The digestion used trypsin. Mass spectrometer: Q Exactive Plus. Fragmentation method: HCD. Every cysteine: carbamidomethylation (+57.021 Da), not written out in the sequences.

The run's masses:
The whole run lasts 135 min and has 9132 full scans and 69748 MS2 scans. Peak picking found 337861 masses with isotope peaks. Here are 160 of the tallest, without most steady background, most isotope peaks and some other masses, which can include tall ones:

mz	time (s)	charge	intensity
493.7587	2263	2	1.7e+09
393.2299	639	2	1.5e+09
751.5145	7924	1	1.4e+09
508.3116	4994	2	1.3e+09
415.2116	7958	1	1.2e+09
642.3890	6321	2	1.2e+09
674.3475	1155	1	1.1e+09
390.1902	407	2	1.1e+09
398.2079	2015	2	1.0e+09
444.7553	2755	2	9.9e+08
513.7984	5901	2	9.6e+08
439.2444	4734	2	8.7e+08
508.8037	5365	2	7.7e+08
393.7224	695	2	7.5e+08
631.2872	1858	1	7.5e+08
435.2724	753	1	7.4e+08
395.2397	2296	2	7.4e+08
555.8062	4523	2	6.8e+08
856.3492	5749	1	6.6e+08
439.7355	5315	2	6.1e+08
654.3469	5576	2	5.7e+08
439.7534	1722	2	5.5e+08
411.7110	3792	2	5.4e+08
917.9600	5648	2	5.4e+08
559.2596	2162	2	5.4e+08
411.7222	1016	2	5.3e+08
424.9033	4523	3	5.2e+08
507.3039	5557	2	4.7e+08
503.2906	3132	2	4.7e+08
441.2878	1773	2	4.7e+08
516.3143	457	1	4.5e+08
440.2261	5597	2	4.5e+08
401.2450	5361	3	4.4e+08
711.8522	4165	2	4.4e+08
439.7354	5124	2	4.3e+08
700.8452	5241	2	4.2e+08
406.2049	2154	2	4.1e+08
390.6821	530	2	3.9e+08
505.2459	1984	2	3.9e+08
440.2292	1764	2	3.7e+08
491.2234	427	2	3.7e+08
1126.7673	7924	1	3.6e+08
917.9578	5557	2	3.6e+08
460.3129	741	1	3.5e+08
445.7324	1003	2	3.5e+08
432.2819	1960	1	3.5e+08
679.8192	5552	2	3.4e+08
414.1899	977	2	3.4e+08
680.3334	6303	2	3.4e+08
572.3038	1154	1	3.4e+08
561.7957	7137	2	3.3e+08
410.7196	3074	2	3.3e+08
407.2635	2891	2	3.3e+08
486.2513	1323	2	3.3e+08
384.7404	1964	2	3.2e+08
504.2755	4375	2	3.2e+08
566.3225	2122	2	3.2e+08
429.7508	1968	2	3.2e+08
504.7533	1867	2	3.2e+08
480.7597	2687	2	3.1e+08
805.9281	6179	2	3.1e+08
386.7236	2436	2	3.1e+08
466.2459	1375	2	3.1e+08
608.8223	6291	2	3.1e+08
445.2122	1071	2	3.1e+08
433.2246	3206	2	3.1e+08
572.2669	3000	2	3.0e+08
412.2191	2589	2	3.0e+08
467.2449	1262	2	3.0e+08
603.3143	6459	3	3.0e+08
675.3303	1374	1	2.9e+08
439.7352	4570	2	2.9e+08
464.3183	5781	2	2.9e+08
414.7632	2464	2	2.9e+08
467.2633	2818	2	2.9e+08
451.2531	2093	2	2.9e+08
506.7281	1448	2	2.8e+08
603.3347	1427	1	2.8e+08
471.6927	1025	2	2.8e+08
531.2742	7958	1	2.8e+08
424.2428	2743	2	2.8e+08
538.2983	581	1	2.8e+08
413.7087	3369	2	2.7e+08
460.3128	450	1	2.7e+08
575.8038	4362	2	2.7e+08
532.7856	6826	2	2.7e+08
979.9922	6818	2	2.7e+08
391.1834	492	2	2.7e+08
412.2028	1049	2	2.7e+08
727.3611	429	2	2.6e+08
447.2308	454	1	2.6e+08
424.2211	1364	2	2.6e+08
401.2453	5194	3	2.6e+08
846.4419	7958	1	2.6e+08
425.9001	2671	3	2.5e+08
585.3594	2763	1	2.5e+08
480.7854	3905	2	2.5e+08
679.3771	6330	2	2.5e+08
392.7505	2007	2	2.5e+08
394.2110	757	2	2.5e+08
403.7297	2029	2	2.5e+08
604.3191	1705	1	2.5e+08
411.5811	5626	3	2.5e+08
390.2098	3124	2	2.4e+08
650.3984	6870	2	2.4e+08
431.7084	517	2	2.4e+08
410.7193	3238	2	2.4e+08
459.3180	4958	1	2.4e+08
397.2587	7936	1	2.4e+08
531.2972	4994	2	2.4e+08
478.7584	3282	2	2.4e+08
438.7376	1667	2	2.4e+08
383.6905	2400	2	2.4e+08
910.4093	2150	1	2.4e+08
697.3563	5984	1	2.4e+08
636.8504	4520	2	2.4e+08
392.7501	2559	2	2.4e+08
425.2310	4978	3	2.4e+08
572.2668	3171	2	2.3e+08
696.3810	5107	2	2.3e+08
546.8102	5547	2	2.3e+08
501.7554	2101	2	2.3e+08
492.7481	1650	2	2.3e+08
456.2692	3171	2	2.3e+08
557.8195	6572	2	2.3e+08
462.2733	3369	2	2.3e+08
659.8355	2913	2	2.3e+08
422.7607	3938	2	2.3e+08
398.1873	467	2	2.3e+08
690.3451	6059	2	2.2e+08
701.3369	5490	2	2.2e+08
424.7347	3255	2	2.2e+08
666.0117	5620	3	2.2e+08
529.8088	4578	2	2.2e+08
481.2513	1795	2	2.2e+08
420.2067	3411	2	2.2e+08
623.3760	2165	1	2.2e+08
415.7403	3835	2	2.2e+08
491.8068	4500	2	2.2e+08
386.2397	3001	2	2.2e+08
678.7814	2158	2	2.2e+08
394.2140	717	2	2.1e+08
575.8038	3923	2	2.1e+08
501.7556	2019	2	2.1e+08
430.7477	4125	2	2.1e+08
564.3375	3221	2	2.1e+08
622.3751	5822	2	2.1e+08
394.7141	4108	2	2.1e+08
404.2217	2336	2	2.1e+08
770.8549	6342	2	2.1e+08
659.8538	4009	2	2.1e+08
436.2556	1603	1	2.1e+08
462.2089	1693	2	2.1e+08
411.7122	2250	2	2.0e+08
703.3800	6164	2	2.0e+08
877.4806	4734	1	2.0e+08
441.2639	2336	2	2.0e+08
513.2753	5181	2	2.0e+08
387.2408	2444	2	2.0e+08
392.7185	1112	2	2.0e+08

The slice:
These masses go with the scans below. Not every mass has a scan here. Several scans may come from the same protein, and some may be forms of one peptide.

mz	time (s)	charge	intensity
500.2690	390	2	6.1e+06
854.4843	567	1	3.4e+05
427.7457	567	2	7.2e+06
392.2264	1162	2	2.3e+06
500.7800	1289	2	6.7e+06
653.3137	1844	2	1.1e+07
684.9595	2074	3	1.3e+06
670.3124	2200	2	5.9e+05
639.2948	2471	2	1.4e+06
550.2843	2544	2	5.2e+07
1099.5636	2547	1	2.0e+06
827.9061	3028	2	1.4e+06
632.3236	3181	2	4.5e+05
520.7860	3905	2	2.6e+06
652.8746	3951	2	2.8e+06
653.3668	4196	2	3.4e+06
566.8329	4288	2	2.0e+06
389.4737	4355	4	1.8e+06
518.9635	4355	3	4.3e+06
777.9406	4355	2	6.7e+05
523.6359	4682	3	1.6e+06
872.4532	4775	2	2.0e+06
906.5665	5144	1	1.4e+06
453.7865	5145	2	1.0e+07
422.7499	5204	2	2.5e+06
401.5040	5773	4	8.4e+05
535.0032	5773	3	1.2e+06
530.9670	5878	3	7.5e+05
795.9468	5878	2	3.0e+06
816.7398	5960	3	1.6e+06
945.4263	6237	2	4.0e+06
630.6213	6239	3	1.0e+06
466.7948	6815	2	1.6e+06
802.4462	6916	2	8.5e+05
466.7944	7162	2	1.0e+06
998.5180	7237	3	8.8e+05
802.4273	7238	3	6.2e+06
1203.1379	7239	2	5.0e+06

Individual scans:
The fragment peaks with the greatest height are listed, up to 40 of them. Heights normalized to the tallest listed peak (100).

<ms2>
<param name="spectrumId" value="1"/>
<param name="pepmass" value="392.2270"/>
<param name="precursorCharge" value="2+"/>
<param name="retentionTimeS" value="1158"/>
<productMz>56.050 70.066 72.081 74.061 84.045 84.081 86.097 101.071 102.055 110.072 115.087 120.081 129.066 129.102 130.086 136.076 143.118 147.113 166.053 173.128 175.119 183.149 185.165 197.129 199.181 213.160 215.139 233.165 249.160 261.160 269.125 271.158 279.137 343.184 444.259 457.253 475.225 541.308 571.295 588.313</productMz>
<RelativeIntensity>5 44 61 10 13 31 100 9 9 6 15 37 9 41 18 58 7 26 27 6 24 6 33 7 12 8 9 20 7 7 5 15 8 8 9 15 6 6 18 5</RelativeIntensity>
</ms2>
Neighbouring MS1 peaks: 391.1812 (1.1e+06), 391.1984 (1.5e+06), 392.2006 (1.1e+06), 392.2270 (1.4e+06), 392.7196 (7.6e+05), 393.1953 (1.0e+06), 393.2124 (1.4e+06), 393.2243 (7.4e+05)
Best candidate: LVNPANR
Confidence in the match: favoured
Interpreted peaks: 70.07 = imm. P, 72.08 = imm. V, 86.10 = imm. L/I, 175.12 = y1, 185.17 = a2, 213.16 = b2, 457.25 = y4, 571.30 = y5

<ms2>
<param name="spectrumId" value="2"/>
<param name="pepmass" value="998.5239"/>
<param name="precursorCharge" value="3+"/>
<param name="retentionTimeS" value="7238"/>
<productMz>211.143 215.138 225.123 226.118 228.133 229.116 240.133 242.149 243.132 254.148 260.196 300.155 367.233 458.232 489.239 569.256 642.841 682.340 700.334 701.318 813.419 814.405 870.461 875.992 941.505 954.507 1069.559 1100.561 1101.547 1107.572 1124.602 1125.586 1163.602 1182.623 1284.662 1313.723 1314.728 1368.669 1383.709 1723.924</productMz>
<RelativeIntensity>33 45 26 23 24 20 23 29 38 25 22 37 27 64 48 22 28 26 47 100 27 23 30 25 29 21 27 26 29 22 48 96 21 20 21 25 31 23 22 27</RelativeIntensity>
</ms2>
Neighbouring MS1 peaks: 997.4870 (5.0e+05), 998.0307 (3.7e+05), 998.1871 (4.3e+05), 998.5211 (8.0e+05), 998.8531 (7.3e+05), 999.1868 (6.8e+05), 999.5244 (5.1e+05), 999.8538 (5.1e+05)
Best candidate: AVGIDLGTTNSAIAVLEGGEPTIIPN(deam)AEGGR
Confidence in the match: favoured
Close rivals: AVGIDLGTTNSAIAVLEGGEPTIIPNAEGGR picked at isotope +1 (outside chance)
Interpreted peaks for the first candidate: 228.13 = b3, 300.16 = internal LEG, 489.24 = y5, 701.32 = y7, 814.41 = y8, 1100.56 = b12, 1107.57 = y11-H2O, 1125.59 = y11, 1284.66 = b14, 1368.67 = y14, 1383.71 = y28++

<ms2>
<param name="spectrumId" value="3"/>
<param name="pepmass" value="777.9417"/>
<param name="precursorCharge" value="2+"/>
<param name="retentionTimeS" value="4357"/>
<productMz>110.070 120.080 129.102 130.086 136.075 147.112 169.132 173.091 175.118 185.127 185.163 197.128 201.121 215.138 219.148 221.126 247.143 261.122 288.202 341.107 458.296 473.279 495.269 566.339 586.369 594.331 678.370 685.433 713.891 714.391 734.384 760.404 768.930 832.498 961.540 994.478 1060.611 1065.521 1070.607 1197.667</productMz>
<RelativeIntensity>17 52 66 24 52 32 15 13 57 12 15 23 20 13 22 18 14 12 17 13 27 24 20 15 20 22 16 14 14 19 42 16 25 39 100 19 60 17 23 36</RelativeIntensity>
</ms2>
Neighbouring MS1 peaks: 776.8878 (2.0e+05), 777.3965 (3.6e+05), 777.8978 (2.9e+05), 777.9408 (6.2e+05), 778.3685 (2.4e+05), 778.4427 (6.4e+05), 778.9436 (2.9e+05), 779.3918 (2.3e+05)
Best candidate: KAGTHVEFVLGQIR
Confidence in the match: secure
Interpreted peaks: 110.07 = imm. H, 120.08 = imm. F, 175.12 = y1, 219.15 = internal FV-CO, 247.14 = internal FV, 288.20 = y2, 473.28 = y4, 495.27 = b5, 566.34 = a6, 586.37 = y5, 594.33 = b6, 678.37 = y12++, 685.43 = y6, 713.89 = y13++, 714.39 = y13++ isotope, 768.93 = precursor-H2O++, 832.50 = y7, 961.54 = y8, 1060.61 = y9, 1197.67 = y10

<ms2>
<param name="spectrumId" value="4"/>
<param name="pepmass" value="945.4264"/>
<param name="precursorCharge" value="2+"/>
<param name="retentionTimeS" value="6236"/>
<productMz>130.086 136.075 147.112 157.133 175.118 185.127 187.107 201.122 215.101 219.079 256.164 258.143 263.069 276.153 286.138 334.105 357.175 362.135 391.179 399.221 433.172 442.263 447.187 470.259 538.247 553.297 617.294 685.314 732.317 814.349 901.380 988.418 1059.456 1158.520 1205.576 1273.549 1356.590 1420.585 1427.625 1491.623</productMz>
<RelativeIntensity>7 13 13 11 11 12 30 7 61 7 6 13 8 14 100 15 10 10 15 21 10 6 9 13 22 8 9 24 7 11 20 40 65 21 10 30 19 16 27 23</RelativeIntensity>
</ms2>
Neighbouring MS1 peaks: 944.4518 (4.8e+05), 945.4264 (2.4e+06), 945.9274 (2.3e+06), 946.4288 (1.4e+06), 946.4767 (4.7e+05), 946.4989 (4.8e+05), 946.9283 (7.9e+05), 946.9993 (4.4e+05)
Best candidate: DVALAM(ox)DVASSEFFDEK
Confidence in the match: secure
Interpreted peaks: 130.09 = y1-NH3, 147.11 = y1, 157.13 = internal AL-CO, 185.13 = internal AL, 187.11 = a2, 215.10 = b2, 219.08 = internal AM(ox), 256.16 = internal ALA, 258.14 = a3, 263.07 = internal M(ox)D, 276.15 = y2, 286.14 = b3, 334.11 = internal AM(ox)D, 362.14 = internal M(ox)DV, 391.18 = y3, 399.22 = b4, 433.17 = internal AM(ox)DV, 442.26 = a5, 447.19 = internal LAM(ox)D, 470.26 = b5, 538.25 = y4, 553.30 = b6-CH4SO, 617.29 = b6, 685.31 = y5, 732.32 = b7, 814.35 = y6, 901.38 = y7, 988.42 = y8, 1059.46 = y9, 1158.52 = y10, 1273.55 = y11, 1356.59 = y12-CH4SO, 1420.59 = y12, 1427.63 = y13-CH4SO, 1491.62 = y13

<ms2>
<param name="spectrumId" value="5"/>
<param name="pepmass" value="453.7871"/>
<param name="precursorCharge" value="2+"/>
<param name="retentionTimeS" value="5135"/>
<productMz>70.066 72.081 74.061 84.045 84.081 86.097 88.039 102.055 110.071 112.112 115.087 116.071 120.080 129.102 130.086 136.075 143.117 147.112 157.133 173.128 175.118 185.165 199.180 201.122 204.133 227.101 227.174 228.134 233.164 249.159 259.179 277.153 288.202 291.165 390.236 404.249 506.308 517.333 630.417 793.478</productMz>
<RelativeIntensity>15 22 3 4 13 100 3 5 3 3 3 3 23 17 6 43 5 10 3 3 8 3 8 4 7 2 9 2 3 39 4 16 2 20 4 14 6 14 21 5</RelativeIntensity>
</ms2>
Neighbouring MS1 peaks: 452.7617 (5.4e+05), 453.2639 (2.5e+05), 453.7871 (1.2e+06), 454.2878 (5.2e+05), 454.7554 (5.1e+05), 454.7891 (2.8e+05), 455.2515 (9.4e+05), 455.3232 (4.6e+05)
Best candidate: LYILLSGK
Confidence in the match: secure
Interpreted peaks: 84.08 = imm. K-NH3, 86.10 = imm. L/I, 129.10 = y1-H2O, 130.09 = y1-NH3, 136.08 = imm. Y, 147.11 = y1, 173.13 = internal LS-CO, 199.18 = internal IL-CO, 201.12 = internal LS, 204.13 = y2, 227.17 = internal IL, 249.16 = a2, 277.15 = b2, 291.17 = y3, 390.24 = b3, 404.25 = y4, 517.33 = y5, 630.42 = y6, 793.48 = y7

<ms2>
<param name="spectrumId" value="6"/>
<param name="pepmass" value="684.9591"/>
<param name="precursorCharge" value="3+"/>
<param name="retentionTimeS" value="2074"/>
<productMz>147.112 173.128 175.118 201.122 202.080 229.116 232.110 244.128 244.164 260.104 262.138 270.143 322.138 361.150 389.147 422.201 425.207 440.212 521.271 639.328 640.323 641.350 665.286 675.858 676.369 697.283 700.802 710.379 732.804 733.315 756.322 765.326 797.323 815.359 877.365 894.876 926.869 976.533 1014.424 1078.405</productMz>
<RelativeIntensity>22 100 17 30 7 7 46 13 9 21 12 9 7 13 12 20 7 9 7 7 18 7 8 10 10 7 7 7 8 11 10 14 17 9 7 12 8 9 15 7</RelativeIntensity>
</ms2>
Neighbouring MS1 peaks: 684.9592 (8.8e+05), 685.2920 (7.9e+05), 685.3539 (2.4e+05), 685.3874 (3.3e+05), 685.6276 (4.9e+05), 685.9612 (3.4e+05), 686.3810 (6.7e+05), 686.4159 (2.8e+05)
Best candidate: TVCVEASEVHQM(ox)EQM(ox)DK
Confidence in the match: probable
Interpreted peaks: 147.11 = y1, 173.13 = a2, 201.12 = b2, 244.13 = y2-H2O, 262.14 = y2, 361.15 = b3, 389.15 = internal CVE, 665.29 = y11-CH4SO++, 697.28 = y11++, 700.80 = y12-CH4SO++, 732.80 = y12++, 765.33 = y13-CH4SO++, 797.32 = y13++, 877.37 = y7-CH4SO, 894.88 = y15-CH4SO++, 926.87 = y15++, 1014.42 = y8-CH4SO

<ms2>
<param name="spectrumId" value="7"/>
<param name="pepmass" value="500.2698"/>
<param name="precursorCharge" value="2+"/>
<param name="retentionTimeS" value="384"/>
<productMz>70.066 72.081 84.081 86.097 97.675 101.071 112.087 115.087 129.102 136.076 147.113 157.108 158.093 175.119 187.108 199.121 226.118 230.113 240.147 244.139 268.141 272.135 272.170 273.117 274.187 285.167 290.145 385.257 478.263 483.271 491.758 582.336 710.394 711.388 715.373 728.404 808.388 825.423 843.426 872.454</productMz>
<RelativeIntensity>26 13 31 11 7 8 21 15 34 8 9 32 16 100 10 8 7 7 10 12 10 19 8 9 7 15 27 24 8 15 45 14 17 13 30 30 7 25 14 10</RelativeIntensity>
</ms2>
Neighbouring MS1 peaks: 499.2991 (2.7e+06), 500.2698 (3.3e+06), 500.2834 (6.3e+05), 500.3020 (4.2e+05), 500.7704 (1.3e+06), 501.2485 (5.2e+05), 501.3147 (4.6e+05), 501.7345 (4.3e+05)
Best candidate: RQPTVQDR
Confidence in the match: secure
Interpreted peaks: 70.07 = imm. P, 72.08 = imm. V, 101.07 = imm. Q, 112.09 = imm. R-NH3, 157.11 = y1-H2O, 158.09 = y1-NH3, 175.12 = y1, 226.12 = internal QP, 268.14 = b2-NH3, 272.14 = y2-H2O, 273.12 = y2-NH3, 285.17 = b2, 290.15 = y2, 483.27 = b4, 491.76 = precursor-NH3++, 582.34 = b5, 710.39 = b6, 715.37 = y6, 808.39 = b7-NH3, 825.42 = b7, 843.43 = y7

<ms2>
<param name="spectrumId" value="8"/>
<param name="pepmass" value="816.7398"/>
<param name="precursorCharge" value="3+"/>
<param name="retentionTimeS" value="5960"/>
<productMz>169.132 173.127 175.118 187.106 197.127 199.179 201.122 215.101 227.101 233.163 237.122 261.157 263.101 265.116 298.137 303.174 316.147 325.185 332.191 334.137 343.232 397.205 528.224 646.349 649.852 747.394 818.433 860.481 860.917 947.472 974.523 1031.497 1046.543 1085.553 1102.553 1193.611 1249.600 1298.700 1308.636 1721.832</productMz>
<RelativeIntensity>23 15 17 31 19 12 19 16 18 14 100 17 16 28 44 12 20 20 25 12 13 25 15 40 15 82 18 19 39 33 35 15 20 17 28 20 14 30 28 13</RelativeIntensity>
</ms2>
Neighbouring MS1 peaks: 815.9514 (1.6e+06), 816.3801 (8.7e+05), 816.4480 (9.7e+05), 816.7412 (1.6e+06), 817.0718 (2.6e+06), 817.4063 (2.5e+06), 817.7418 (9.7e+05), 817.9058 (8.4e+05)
Best candidate: DVTVEGSNEFAPVQNLTGSAVGQK picked at isotope +1
Confidence in the match: probable
Interpreted peaks: 187.11 = a2, 215.10 = b2, 298.14 = b3-H2O, 316.15 = b3, 325.19 = internal PVQ, 332.19 = y3, 397.21 = b4-H2O, 646.35 = y7, 649.85 = y13++, 747.39 = y8, 860.48 = y9, 974.52 = y10, 1085.55 = y11-NH3, 1298.70 = y13

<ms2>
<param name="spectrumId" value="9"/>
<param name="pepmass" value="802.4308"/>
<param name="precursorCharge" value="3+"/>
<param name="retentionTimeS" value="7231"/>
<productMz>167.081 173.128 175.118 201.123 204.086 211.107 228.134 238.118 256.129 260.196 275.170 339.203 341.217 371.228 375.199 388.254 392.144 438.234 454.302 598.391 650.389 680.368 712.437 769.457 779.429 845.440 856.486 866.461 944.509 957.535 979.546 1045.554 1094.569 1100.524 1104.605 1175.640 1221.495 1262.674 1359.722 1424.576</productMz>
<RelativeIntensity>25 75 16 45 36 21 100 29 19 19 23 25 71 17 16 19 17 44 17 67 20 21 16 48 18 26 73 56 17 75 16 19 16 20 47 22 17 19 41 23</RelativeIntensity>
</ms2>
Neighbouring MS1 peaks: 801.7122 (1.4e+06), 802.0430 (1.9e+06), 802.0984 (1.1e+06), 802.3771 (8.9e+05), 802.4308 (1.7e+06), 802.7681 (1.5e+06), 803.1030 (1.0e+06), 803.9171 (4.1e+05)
Best candidate: not identified

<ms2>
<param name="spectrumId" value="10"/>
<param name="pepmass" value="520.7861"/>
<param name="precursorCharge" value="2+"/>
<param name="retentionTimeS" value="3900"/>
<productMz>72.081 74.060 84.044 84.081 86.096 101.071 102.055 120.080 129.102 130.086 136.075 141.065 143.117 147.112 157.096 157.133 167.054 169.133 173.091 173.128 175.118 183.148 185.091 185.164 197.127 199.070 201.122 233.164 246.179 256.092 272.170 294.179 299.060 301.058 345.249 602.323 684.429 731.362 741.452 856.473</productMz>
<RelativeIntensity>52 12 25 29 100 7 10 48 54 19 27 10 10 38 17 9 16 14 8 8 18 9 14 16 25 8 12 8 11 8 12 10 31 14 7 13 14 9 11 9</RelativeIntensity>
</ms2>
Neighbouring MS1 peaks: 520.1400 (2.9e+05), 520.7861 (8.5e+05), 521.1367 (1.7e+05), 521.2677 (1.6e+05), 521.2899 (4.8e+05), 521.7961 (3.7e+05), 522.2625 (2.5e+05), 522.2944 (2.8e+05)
Best candidate: (+26)-TGDGPLEVVK
Confidence in the match: favoured
Interpreted peaks: 72.08 = imm. V, 74.06 = imm. T, 84.04 = imm. E-H2O, 84.08 = imm. K-NH3, 86.10 = imm. L/I, 102.06 = imm. E, 129.10 = y1-H2O, 130.09 = y1-NH3, 147.11 = y1, 157.10 = a2, 185.09 = b2, 246.18 = y2, 345.25 = y3, 684.43 = y6, 741.45 = y7, 856.47 = y8

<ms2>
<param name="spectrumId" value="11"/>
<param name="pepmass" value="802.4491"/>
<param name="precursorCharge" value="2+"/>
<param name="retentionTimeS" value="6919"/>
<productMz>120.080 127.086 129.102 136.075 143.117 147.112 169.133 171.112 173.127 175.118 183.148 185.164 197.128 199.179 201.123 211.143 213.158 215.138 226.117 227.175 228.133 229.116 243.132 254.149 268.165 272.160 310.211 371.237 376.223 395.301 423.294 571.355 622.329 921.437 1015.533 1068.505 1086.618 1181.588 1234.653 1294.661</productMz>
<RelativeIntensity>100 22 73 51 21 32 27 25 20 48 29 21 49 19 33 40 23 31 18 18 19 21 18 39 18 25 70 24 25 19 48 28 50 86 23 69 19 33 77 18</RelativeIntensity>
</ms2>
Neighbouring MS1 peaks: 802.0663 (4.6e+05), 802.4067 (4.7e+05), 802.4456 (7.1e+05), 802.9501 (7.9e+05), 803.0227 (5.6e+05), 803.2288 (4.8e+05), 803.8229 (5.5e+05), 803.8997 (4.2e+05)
Best candidate: LPVLLFPSDQFATR
Confidence in the match: secure
Interpreted peaks: 120.08 = imm. F, 169.13 = internal PV-CO, 175.12 = y1, 183.15 = a2, 185.16 = internal VL-CO, 197.13 = internal PV, 199.18 = internal LL-CO, 211.14 = b2, 213.16 = internal VL, 227.18 = internal LL, 310.21 = b3, 395.30 = a4, 423.29 = b4, 622.33 = y5, 921.44 = y8, 1068.51 = y9, 1181.59 = y10, 1294.66 = y11

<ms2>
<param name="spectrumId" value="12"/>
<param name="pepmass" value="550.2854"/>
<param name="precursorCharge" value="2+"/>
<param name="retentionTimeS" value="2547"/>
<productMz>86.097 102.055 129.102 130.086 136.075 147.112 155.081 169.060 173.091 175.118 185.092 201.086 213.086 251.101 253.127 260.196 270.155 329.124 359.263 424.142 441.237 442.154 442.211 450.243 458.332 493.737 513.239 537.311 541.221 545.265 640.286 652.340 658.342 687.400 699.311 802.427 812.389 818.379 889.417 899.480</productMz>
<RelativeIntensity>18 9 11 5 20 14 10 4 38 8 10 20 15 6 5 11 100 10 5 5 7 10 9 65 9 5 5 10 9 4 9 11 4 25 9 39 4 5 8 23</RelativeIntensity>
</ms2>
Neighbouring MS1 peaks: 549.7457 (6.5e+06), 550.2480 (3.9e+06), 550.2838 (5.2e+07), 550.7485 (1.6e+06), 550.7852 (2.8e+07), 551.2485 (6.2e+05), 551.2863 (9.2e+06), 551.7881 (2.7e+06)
Best candidate: AEPDGGDVVLK
Confidence in the match: secure
Interpreted peaks: 86.10 = imm. L/I, 102.06 = imm. E, 129.10 = y1-H2O, 130.09 = y1-NH3, 147.11 = y1, 173.09 = a2, 185.09 = internal PD-CO, 201.09 = b2, 213.09 = internal PD, 260.20 = y2, 359.26 = y3, 441.24 = y9-H2O++, 442.15 = internal PDGGD, 450.24 = y9++, 458.33 = y4, 541.22 = internal PDGGDV, 687.40 = y7, 802.43 = y8, 899.48 = y9

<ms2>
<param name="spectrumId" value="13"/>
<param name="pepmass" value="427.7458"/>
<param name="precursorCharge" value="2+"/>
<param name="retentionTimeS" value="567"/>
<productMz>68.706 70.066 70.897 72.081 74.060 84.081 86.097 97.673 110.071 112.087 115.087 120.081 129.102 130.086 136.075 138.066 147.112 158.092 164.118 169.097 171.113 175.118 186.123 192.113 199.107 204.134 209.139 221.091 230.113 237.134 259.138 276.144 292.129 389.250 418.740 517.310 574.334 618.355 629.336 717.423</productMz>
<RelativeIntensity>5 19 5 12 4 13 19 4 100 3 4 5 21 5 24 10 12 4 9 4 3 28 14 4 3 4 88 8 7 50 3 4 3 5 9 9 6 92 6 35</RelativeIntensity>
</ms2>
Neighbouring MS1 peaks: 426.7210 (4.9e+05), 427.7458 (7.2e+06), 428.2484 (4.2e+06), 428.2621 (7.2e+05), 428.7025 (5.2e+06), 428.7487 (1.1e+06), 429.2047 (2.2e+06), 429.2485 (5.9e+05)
Best candidate: HVTQLTR
Confidence in the match: probable
Interpreted peaks: 72.08 = imm. V, 74.06 = imm. T, 86.10 = imm. L/I, 110.07 = imm. H, 112.09 = imm. R-NH3, 158.09 = y1-NH3, 175.12 = y1, 209.14 = a2, 230.11 = internal TQ, 237.13 = b2, 259.14 = y2-NH3, 389.25 = y3, 418.74 = precursor-H2O++, 517.31 = y4, 618.36 = y5, 717.42 = y6

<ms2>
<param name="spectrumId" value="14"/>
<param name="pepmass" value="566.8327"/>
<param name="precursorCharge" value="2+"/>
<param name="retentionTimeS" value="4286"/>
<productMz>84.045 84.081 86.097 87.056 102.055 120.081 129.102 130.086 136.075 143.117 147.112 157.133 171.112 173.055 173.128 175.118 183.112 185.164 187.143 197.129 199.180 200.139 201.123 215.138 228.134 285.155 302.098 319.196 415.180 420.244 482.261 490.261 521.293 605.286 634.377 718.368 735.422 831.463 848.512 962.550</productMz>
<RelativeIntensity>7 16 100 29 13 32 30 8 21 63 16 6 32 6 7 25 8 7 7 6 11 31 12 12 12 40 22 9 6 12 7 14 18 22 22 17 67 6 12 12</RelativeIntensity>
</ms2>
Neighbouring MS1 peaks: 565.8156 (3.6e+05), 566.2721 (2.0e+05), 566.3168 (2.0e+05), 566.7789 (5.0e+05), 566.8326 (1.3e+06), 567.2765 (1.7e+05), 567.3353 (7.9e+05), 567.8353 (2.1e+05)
Best candidate: GLNITITTTAK
Confidence in the match: secure
Interpreted peaks: 84.08 = imm. K-NH3, 86.10 = imm. L/I, 87.06 = imm. N, 129.10 = y1-H2O, 130.09 = y1-NH3, 143.12 = a2, 147.11 = y1, 171.11 = b2, 187.14 = internal IT-CO, 197.13 = internal IT-H2O, 200.14 = y2-H2O, 201.12 = y2-NH3, 215.14 = internal IT, 228.13 = internal LN, 285.16 = b3, 319.20 = y3, 420.24 = y4, 482.26 = b5-NH3, 521.29 = y5, 634.38 = y6, 735.42 = y7, 848.51 = y8, 962.55 = y9

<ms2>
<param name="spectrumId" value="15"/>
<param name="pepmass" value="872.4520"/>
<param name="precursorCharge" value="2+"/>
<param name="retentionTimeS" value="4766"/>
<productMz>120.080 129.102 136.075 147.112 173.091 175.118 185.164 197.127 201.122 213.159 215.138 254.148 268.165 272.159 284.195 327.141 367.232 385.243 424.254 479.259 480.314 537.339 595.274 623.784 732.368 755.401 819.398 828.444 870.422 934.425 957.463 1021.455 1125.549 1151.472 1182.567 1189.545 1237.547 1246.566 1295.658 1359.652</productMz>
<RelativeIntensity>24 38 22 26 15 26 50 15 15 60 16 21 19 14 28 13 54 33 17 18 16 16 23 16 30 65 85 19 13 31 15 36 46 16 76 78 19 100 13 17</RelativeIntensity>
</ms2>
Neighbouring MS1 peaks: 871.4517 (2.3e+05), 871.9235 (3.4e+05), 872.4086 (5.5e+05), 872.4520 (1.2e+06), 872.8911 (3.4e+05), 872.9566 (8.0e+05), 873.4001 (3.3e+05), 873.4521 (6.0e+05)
Best candidate: IVATLGPASN(deam)SPEM(ox)LAR
Confidence in the match: probable
Close rivals: IVATLGPASN(deam)SP(ox)EMLAR (outside chance)
Interpreted peaks for the first candidate: 173.09 = internal AT, 175.12 = y1, 185.16 = a2, 197.13 = internal TL-H2O, 213.16 = b2, 215.14 = internal TL, 254.15 = internal VAT-H2O, 268.17 = internal LGP, 272.16 = internal VAT, 284.20 = b3, 367.23 = b4-H2O, 385.24 = b4, 480.31 = b5-H2O, 537.34 = b6-H2O, 595.27 = y11++, 623.78 = y12++, 732.37 = y6, 755.40 = y7-CH4SO, 819.40 = y7, 870.42 = y8-CH4SO, 934.43 = y8, 957.46 = y9-CH4SO, 1021.46 = y9, 1125.55 = y11-CH4SO, 1182.57 = y12-CH4SO, 1189.55 = y11, 1246.57 = y12, 1295.66 = y13-CH4SO, 1359.65 = y13

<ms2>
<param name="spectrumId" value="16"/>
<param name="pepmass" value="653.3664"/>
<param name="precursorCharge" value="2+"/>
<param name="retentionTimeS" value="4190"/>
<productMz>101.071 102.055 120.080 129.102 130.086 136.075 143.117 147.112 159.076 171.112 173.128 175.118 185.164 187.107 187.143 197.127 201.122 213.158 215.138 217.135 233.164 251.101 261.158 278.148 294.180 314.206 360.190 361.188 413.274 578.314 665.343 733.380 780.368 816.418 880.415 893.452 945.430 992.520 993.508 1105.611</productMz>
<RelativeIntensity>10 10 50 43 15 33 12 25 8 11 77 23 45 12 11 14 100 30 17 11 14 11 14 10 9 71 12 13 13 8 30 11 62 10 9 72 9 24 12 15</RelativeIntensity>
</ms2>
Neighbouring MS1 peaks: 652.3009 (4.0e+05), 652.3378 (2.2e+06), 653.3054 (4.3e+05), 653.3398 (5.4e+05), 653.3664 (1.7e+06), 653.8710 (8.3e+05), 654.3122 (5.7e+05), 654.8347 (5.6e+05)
Best candidate: TVLVIN(deam)SGSSSIK
Confidence in the match: secure
Interpreted peaks: 129.10 = y1-H2O, 130.09 = y1-NH3, 147.11 = y1, 173.13 = a2, 185.16 = internal VL-CO, 201.12 = b2, 213.16 = internal VL, 314.21 = b3, 413.27 = b4, 578.31 = y6, 665.34 = y7, 780.37 = y8, 893.45 = y9, 992.52 = y10, 1105.61 = y11

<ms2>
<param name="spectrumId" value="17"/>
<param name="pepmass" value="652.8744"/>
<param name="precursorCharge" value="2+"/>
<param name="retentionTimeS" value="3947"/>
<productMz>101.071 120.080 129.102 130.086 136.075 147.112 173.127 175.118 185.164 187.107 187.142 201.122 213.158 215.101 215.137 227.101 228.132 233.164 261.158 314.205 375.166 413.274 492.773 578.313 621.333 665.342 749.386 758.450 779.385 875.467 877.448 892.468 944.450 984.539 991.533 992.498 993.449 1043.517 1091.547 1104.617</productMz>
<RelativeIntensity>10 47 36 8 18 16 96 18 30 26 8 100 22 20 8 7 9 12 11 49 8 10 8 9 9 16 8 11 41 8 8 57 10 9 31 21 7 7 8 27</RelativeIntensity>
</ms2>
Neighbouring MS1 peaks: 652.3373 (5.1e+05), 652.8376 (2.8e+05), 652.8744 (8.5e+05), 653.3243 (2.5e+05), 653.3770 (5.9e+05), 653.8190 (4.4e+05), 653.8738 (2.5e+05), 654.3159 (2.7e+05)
Compared with scan 16, this peptide measures about 0.98 Da lighter. Recurring here: that scan's b2, b3, b4, y1, y6 and y7. Moved by the same mass: scan 16's y8 to 779.39, y9 to 892.47, y10 to 991.53, y11 to 1104.62.
Best candidate: TVLVINSGSSSIK
Confidence in the match: secure
Interpreted peaks: 129.10 = y1-H2O, 130.09 = y1-NH3, 147.11 = y1, 173.13 = a2, 185.16 = internal VL-CO, 201.12 = b2, 213.16 = internal VL, 228.13 = internal IN, 314.21 = b3, 413.27 = b4, 578.31 = y6, 665.34 = y7, 779.39 = y8, 892.47 = y9, 991.53 = y10, 1104.62 = y11

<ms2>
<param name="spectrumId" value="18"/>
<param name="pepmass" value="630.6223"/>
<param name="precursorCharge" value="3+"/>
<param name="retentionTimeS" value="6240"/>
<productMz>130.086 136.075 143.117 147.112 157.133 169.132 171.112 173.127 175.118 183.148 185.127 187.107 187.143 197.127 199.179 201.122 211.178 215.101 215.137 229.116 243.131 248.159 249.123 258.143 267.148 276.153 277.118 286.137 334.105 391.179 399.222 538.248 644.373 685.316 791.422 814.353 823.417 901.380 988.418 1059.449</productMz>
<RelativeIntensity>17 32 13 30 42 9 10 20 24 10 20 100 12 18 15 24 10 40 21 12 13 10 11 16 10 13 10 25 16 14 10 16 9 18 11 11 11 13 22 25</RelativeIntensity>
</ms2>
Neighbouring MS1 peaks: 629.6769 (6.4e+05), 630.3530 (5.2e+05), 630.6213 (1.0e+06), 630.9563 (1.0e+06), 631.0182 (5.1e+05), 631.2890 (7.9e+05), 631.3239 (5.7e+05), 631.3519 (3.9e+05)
Same neutral mass as scan 4, in a different charge state and at about the same time. Shared peaks include scan 4's y2, y3, y4, y5, y6, y7, y8 and y9.
Best candidate: DVALAM(ox)DVASSEFFDEK
Confidence in the match: secure
Interpreted peaks: 130.09 = y1-NH3, 143.12 = internal VA-CO, 147.11 = y1, 157.13 = internal AL-CO, 171.11 = internal VA, 185.13 = internal AL, 187.11 = a2, 215.10 = b2, 249.12 = internal EF-CO, 258.14 = a3, 276.15 = y2, 277.12 = internal EF, 286.14 = b3, 334.11 = internal AM(ox)D, 391.18 = y3, 399.22 = b4, 538.25 = y4, 685.32 = y5, 814.35 = y6, 901.38 = y7, 988.42 = y8, 1059.45 = y9

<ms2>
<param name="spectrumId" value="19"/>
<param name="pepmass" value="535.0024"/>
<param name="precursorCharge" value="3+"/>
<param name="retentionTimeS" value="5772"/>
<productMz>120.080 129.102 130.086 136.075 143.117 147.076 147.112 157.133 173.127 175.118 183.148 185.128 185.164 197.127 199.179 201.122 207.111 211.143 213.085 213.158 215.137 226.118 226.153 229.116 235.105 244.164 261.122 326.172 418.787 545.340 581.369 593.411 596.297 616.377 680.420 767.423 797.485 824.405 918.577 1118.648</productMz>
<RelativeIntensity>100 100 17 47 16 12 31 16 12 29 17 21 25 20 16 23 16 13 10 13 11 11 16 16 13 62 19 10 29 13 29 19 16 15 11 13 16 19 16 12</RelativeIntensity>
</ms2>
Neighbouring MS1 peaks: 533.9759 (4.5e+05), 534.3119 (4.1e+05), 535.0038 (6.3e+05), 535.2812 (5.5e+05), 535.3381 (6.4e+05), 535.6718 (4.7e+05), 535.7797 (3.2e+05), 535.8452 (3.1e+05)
Best candidate: KLAEPLDIRPLLPK
Confidence in the match: probable
Interpreted peaks: 129.10 = y1-H2O, 130.09 = y1-NH3, 147.11 = y1, 226.15 = y2-H2O, 244.16 = y2, 326.17 = internal PLD, 418.79 = y7++, 581.37 = y10++, 680.42 = b12++, 767.42 = b7

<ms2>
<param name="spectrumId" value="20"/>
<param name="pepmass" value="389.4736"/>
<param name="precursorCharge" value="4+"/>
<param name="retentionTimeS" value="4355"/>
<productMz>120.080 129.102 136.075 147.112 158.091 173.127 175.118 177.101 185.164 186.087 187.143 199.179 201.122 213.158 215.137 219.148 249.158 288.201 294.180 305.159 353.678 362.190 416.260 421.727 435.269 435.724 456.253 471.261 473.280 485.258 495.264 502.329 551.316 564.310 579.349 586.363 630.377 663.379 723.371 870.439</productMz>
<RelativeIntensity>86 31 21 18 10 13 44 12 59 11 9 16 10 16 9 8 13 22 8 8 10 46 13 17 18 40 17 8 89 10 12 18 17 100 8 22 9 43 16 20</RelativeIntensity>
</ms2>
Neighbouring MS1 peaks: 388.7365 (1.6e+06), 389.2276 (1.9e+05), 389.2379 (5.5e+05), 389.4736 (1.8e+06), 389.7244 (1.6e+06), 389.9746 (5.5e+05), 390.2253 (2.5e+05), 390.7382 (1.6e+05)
The same neutral mass as scan 3, in a different charge state and at about the same time. The peaks in common include scan 3's b5, y1, y2, y4 and y5.
Best candidate: KAGTHVEFVLGQIR
Confidence in the match: secure
Interpreted peaks: 120.08 = b3-H2O++, 158.09 = y1-NH3, 175.12 = y1, 185.16 = internal VL-CO, 186.09 = internal GQ, 213.16 = internal VL, 288.20 = y2, 353.68 = b7-NH3++, 362.19 = b7++, 416.26 = y3, 435.72 = b8++, 456.25 = y4-NH3, 473.28 = y4, 485.26 = b9++, 495.26 = b5, 586.36 = y5, 723.37 = b7, 870.44 = b8

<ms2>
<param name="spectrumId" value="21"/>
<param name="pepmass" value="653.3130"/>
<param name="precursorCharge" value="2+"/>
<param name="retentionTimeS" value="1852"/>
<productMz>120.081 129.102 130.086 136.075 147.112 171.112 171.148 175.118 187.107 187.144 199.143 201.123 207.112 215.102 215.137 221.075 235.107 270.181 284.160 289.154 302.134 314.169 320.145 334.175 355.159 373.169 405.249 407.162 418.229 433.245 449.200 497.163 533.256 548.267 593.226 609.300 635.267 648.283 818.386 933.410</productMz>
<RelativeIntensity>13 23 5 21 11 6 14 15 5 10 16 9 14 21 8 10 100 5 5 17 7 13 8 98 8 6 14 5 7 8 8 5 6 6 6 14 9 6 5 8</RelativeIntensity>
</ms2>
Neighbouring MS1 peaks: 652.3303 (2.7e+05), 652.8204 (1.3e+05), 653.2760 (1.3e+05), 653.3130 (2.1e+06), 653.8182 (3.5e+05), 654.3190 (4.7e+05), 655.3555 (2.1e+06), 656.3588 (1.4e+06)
Best candidate: LTSADGLN(deam)DAAEK
Confidence in the match: probable
Interpreted peaks: 129.10 = y1-H2O, 130.09 = y1-NH3, 147.11 = y1, 187.14 = a2, 215.14 = b2, 284.16 = b3-H2O, 418.23 = y4, 533.26 = y5, 648.28 = y6, 818.39 = y8, 933.41 = y9

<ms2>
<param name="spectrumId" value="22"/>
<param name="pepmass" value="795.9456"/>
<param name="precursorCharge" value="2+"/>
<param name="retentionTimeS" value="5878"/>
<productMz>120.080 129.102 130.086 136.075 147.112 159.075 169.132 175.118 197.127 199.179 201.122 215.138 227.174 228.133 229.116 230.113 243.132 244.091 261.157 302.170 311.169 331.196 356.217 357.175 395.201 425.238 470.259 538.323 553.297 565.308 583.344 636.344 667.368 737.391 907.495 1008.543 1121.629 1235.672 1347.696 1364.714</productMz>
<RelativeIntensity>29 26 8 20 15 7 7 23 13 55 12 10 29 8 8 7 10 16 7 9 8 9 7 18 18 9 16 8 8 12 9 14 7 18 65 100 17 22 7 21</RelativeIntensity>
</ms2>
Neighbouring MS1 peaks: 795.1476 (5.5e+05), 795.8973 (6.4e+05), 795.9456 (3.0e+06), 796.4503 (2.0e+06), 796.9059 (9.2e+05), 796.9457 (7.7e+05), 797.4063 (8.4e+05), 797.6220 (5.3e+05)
Best candidate: LIENITLGTAAVGYR
Confidence in the match: secure
Interpreted peaks: 136.08 = imm. Y, 159.08 = internal GT, 175.12 = y1, 197.13 = internal IT-H2O, 199.18 = a2, 215.14 = internal IT, 227.17 = b2, 228.13 = internal NI, 230.11 = internal GTA, 243.13 = internal IE, 244.09 = internal EN, 356.22 = b3, 357.18 = internal IEN, 395.20 = y3, 470.26 = b4, 565.31 = y5, 583.34 = b5, 636.34 = y6, 667.37 = b6-NH3, 737.39 = y7, 907.50 = y9, 1008.54 = y10, 1121.63 = y11, 1235.67 = y12, 1347.70 = y13-NH3, 1364.71 = y13

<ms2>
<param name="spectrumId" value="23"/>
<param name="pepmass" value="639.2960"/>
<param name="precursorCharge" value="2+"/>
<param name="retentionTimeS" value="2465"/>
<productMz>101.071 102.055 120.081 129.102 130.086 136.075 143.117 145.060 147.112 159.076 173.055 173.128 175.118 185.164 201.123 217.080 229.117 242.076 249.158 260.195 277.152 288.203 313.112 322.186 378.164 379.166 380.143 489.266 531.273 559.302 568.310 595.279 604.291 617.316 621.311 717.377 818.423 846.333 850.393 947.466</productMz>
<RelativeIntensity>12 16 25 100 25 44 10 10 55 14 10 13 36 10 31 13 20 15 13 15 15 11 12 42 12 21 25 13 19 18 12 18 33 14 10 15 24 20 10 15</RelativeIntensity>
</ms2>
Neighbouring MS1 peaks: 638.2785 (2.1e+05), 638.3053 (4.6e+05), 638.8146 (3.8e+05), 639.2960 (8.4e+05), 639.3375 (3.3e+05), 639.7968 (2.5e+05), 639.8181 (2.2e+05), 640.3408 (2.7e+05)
Best candidate: DGSAETLDDNIK
Confidence in the match: secure
Interpreted peaks: 102.06 = imm. E, 129.10 = y1-H2O, 130.09 = y1-NH3, 145.06 = a2, 147.11 = y1, 173.06 = b2, 242.08 = b3-H2O, 260.20 = y2, 313.11 = b4-H2O, 489.27 = y4, 604.29 = y5, 717.38 = y6, 818.42 = y7, 947.47 = y8

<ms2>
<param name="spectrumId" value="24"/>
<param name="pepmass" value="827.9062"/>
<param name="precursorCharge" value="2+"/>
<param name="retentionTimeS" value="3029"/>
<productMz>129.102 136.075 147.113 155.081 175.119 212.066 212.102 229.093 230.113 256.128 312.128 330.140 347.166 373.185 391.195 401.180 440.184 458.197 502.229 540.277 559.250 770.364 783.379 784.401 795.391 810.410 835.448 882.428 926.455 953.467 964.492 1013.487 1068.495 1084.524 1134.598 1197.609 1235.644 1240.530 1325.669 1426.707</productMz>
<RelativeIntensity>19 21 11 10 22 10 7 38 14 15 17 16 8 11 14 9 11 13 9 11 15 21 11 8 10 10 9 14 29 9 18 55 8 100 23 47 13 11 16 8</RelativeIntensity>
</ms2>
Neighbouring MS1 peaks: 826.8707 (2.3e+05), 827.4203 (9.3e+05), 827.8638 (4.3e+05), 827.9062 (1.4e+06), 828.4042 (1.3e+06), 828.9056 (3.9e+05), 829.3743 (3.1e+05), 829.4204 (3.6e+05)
Best candidate: NNTQIASGVTETTYR
Confidence in the match: secure
Interpreted peaks: 136.08 = imm. Y, 175.12 = y1, 212.07 = b2-NH3, 212.10 = internal TQ-H2O, 229.09 = b2, 230.11 = internal TQ, 312.13 = b3-H2O, 330.14 = b3, 440.18 = b4-H2O, 458.20 = b4, 540.28 = y4, 770.36 = y6, 926.46 = y8, 1013.49 = y9, 1084.52 = y10, 1197.61 = y11, 1325.67 = y12, 1426.71 = y13

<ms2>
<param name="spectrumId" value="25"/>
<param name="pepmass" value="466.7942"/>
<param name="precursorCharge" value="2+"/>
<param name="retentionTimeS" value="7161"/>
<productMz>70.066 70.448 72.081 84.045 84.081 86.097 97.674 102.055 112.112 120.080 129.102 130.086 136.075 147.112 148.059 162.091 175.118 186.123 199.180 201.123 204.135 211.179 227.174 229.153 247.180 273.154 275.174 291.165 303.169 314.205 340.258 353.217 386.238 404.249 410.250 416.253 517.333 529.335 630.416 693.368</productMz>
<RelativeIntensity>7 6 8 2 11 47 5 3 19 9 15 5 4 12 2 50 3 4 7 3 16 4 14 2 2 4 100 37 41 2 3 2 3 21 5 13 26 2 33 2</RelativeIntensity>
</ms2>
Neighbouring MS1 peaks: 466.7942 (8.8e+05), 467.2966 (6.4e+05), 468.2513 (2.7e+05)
Against scan 5, the neutral mass is about 26.01 Da heavier. The peaks in common include scan 5's y1, y2, y3, y4, y5 and y6. Shifted by that mass: that scan's b2 to 303.17, b3 to 416.25.
Best candidate: (+26)-LYILLSGK
Confidence in the match: probable
Interpreted peaks: 84.08 = imm. K-NH3, 86.10 = imm. L/I, 112.11 = a1, 129.10 = y1-H2O, 130.09 = y1-NH3, 136.08 = imm. Y, 147.11 = y1, 186.12 = y2-H2O, 199.18 = internal IL-CO, 201.12 = internal LS, 204.14 = y2, 227.17 = internal IL, 273.15 = y3-H2O, 275.17 = a2, 291.17 = y3, 303.17 = b2, 314.21 = internal LLS, 340.26 = internal ILL, 386.24 = y4-H2O, 404.25 = y4, 416.25 = b3, 517.33 = y5, 529.34 = b4, 630.42 = y6

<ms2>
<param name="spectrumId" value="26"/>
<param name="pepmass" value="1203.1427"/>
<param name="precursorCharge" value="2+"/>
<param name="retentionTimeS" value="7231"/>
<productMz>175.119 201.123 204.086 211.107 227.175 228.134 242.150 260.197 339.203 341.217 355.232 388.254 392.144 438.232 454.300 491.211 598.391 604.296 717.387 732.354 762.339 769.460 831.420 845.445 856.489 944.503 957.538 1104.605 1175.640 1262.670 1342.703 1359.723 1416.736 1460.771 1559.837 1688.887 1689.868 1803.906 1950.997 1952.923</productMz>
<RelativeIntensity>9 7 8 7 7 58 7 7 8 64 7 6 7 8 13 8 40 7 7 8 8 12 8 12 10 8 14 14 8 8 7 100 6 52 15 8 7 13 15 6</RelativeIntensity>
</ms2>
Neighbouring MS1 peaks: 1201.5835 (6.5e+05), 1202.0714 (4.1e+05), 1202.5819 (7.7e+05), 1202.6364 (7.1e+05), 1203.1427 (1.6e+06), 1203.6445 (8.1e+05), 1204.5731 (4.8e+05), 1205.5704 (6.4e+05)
Best candidate: GALVEDIVFTIALTAVQAKQMEG picked at isotope +1
Confidence in the match: outside chance
Close rivals: GALVEDIFVTIALTAVQAKQMEG picked at isotope +1 (outside chance)
Interpreted peaks for the first candidate: 228.13 = internal VQ, 242.15 = b3, 341.22 = b4, 845.45 = y16-NH3++, 944.50 = b9, 1342.70 = y13-NH3, 1359.72 = y13, 1460.77 = y14, 1688.89 = y16-H2O, 1689.87 = y16-NH3

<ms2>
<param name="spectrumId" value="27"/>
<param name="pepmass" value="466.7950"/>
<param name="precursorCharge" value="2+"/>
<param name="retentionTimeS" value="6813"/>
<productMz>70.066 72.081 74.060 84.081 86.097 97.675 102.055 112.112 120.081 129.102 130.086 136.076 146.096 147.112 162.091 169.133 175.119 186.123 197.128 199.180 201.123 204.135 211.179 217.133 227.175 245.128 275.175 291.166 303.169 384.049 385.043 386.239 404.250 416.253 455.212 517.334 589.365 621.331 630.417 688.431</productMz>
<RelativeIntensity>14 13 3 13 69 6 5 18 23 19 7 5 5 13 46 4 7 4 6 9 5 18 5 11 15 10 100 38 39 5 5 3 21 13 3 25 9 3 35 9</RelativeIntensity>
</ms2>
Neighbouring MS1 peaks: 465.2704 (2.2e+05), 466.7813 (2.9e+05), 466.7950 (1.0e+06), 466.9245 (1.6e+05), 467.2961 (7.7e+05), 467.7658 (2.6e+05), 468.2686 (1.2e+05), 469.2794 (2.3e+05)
Same precursor as scan 25, but 6 min earlier. Recurring here: that scan's b2, b3, y1, y2, y3, y4, y5 and y6.
Best candidate: (+26)-LYILLSGK
Confidence in the match: probable
Interpreted peaks: 84.08 = imm. K-NH3, 86.10 = imm. L/I, 112.11 = a1, 129.10 = y1-H2O, 130.09 = y1-NH3, 136.08 = imm. Y, 147.11 = y1, 186.12 = y2-H2O, 199.18 = internal IL-CO, 201.12 = internal LS, 204.14 = y2, 227.18 = internal IL, 275.18 = a2, 291.17 = y3, 303.17 = b2, 386.24 = y4-H2O, 404.25 = y4, 416.25 = b3, 517.33 = y5, 630.42 = y6

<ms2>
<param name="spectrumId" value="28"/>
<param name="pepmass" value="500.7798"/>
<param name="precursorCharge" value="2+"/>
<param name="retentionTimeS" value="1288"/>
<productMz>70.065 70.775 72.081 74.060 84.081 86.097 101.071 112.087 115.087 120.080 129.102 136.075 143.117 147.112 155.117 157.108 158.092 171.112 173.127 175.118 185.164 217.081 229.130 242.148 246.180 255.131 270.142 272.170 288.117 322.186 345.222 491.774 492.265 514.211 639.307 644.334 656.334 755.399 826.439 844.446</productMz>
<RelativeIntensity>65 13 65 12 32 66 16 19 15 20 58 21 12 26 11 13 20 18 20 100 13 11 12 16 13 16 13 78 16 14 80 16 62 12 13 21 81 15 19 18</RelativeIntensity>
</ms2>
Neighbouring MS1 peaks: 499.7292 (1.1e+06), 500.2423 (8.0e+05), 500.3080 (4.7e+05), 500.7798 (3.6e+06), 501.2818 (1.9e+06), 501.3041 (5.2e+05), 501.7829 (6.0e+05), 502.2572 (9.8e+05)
Best candidate: RSLPSDVAR
Confidence in the match: secure
Interpreted peaks: 70.07 = imm. P, 72.08 = imm. V, 86.10 = imm. L/I, 112.09 = imm. R-NH3, 143.12 = internal VA-CO, 157.11 = y1-H2O, 158.09 = y1-NH3, 171.11 = internal VA, 175.12 = y1, 229.13 = y2-NH3, 345.22 = y3, 491.77 = precursor-H2O++, 492.27 = precursor-NH3++, 639.31 = b6-NH3, 644.33 = y6, 656.33 = b6, 755.40 = b7, 826.44 = b8, 844.45 = y8

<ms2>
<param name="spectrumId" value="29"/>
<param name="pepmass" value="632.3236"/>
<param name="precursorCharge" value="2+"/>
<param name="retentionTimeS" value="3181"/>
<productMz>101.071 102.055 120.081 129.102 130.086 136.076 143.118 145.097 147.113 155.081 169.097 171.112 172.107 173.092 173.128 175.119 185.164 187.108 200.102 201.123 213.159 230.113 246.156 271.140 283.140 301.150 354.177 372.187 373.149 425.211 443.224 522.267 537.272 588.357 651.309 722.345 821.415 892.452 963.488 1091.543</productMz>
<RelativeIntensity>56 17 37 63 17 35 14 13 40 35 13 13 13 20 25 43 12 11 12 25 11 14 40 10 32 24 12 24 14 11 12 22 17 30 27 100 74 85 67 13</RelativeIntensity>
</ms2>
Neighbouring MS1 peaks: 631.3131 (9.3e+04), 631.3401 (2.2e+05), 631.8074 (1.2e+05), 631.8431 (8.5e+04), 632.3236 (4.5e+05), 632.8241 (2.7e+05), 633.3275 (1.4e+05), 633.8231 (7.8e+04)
Best candidate: ATQAAVAEFEAR
Confidence in the match: probable
Interpreted peaks: 101.07 = imm. Q, 102.06 = imm. E, 120.08 = imm. F, 143.12 = internal AV-CO, 145.10 = a2, 155.08 = b2-H2O, 171.11 = internal AV, 172.11 = internal QA-CO, 173.09 = b2, 175.12 = y1, 200.10 = internal QA, 230.11 = internal TQ, 246.16 = y2, 271.14 = internal QAA, 283.14 = b3-H2O, 301.15 = b3, 354.18 = b4-H2O, 372.19 = b4, 425.21 = b5-H2O, 443.22 = b5, 522.27 = y4, 537.27 = y10-H2O++, 651.31 = y5, 722.35 = y6, 821.42 = y7, 892.45 = y8, 963.49 = y9, 1091.54 = y10

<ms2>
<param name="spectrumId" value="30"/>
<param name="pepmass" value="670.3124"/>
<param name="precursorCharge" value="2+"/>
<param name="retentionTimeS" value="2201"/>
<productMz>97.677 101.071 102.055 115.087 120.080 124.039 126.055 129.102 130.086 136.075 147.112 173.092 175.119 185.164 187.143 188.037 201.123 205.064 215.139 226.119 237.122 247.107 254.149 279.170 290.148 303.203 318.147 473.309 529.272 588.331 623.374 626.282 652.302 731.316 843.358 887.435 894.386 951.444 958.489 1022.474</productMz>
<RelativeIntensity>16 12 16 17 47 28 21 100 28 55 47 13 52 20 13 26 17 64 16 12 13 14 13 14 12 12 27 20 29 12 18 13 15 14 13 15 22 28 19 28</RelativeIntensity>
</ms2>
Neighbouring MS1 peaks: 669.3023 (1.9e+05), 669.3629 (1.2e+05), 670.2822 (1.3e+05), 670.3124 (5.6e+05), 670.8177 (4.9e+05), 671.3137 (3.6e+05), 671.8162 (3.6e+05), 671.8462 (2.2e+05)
Best candidate: GM(ox)IASM(ox)EDAVGVK
Confidence in the match: secure
Interpreted peaks: 102.06 = imm. E, 129.10 = y1-H2O, 130.09 = y1-NH3, 147.11 = y1, 205.06 = b2, 254.15 = b3-CH4SO, 290.15 = a3, 303.20 = y3, 318.15 = b3, 473.31 = y5, 588.33 = y6, 951.44 = y9, 1022.47 = y10

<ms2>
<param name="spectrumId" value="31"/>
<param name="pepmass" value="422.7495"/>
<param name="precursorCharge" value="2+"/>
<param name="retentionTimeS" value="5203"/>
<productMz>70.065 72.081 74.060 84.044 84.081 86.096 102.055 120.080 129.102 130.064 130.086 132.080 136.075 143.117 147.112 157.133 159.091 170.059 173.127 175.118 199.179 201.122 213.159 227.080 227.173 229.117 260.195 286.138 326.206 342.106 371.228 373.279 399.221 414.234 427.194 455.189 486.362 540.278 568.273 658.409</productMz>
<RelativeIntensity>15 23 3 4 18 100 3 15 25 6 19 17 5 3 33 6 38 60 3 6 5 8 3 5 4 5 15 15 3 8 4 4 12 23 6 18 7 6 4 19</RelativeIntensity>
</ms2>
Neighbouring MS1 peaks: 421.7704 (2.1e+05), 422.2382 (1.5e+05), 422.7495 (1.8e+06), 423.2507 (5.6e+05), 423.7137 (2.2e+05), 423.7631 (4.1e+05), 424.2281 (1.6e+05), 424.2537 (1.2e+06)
Best candidate: WGDLLIK
Confidence in the match: secure
Interpreted peaks: 84.08 = imm. K-NH3, 86.10 = imm. L/I, 129.10 = y1-H2O, 130.09 = y1-NH3, 147.11 = y1, 159.09 = imm. W, 199.18 = internal LL-CO, 201.12 = internal DL-CO, 227.17 = internal LL, 229.12 = internal DL, 260.20 = y2, 286.14 = internal GDL, 373.28 = y3, 399.22 = internal GDLL, 414.23 = precursor-NH3++, 486.36 = y4, 658.41 = y6

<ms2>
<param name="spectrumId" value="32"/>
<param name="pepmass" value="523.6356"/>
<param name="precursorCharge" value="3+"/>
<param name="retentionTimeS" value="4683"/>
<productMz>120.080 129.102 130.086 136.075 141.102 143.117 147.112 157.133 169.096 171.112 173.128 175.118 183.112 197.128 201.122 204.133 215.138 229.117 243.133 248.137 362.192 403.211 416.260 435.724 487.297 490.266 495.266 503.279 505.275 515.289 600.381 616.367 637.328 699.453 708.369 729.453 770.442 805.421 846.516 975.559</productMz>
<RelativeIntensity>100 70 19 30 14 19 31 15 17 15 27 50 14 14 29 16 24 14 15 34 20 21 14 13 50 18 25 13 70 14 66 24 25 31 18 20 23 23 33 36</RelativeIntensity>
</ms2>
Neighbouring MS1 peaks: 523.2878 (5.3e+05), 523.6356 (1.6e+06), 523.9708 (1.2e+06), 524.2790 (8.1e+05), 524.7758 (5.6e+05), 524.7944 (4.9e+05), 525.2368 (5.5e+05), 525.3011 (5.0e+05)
Best candidate: no peptide assigned

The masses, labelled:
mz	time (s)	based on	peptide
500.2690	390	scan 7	RQPTVQDR
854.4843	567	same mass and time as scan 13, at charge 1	HVTQLTR
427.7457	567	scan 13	HVTQLTR
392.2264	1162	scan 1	LVNPANR (uncertain)
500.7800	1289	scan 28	RSLPSDVAR
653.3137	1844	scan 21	LTSADGLN(deam)DAAEK
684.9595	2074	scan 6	TVCVEASEVHQM(ox)EQM(ox)DK
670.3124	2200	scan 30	GM(ox)IASM(ox)EDAVGVK
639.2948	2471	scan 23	DGSAETLDDNIK
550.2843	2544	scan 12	AEPDGGDVVLK
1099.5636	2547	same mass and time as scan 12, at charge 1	AEPDGGDVVLK
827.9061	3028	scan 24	NNTQIASGVTETTYR
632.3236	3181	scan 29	ATQAAVAEFEAR
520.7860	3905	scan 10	(+26)-TGDGPLEVVK (uncertain)
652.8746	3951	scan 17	TVLVINSGSSSIK
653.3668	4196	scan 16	TVLVIN(deam)SGSSSIK
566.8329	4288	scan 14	GLNITITTTAK
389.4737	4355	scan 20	KAGTHVEFVLGQIR
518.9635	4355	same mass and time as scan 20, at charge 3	KAGTHVEFVLGQIR
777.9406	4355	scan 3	KAGTHVEFVLGQIR
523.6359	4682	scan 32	unknown
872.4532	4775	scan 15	IVATLGPASN(deam)SPEM(ox)LAR (site uncertain)
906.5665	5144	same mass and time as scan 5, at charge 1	LYILLSGK
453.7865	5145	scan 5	LYILLSGK
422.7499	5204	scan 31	WGDLLIK
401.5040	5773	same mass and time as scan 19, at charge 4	KLAEPLDIRPLLPK
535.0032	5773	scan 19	KLAEPLDIRPLLPK
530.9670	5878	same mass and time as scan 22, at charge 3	LIENITLGTAAVGYR
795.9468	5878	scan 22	LIENITLGTAAVGYR
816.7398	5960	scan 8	DVTVEGSNEFAPVQNLTGSAVGQK picked at isotope +1
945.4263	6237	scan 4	DVALAM(ox)DVASSEFFDEK
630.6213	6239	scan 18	DVALAM(ox)DVASSEFFDEK
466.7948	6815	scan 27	(+26)-LYILLSGK
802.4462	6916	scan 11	LPVLLFPSDQFATR
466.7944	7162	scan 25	(+26)-LYILLSGK
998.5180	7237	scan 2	AVGIDLGTTNSAIAVLEGGEPTIIPN(deam)AEGGR (uncertain)
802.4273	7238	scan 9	unknown
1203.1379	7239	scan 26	GALVEDIVFTIALTAVQAKQMEG picked at isotope +1 (only a guess)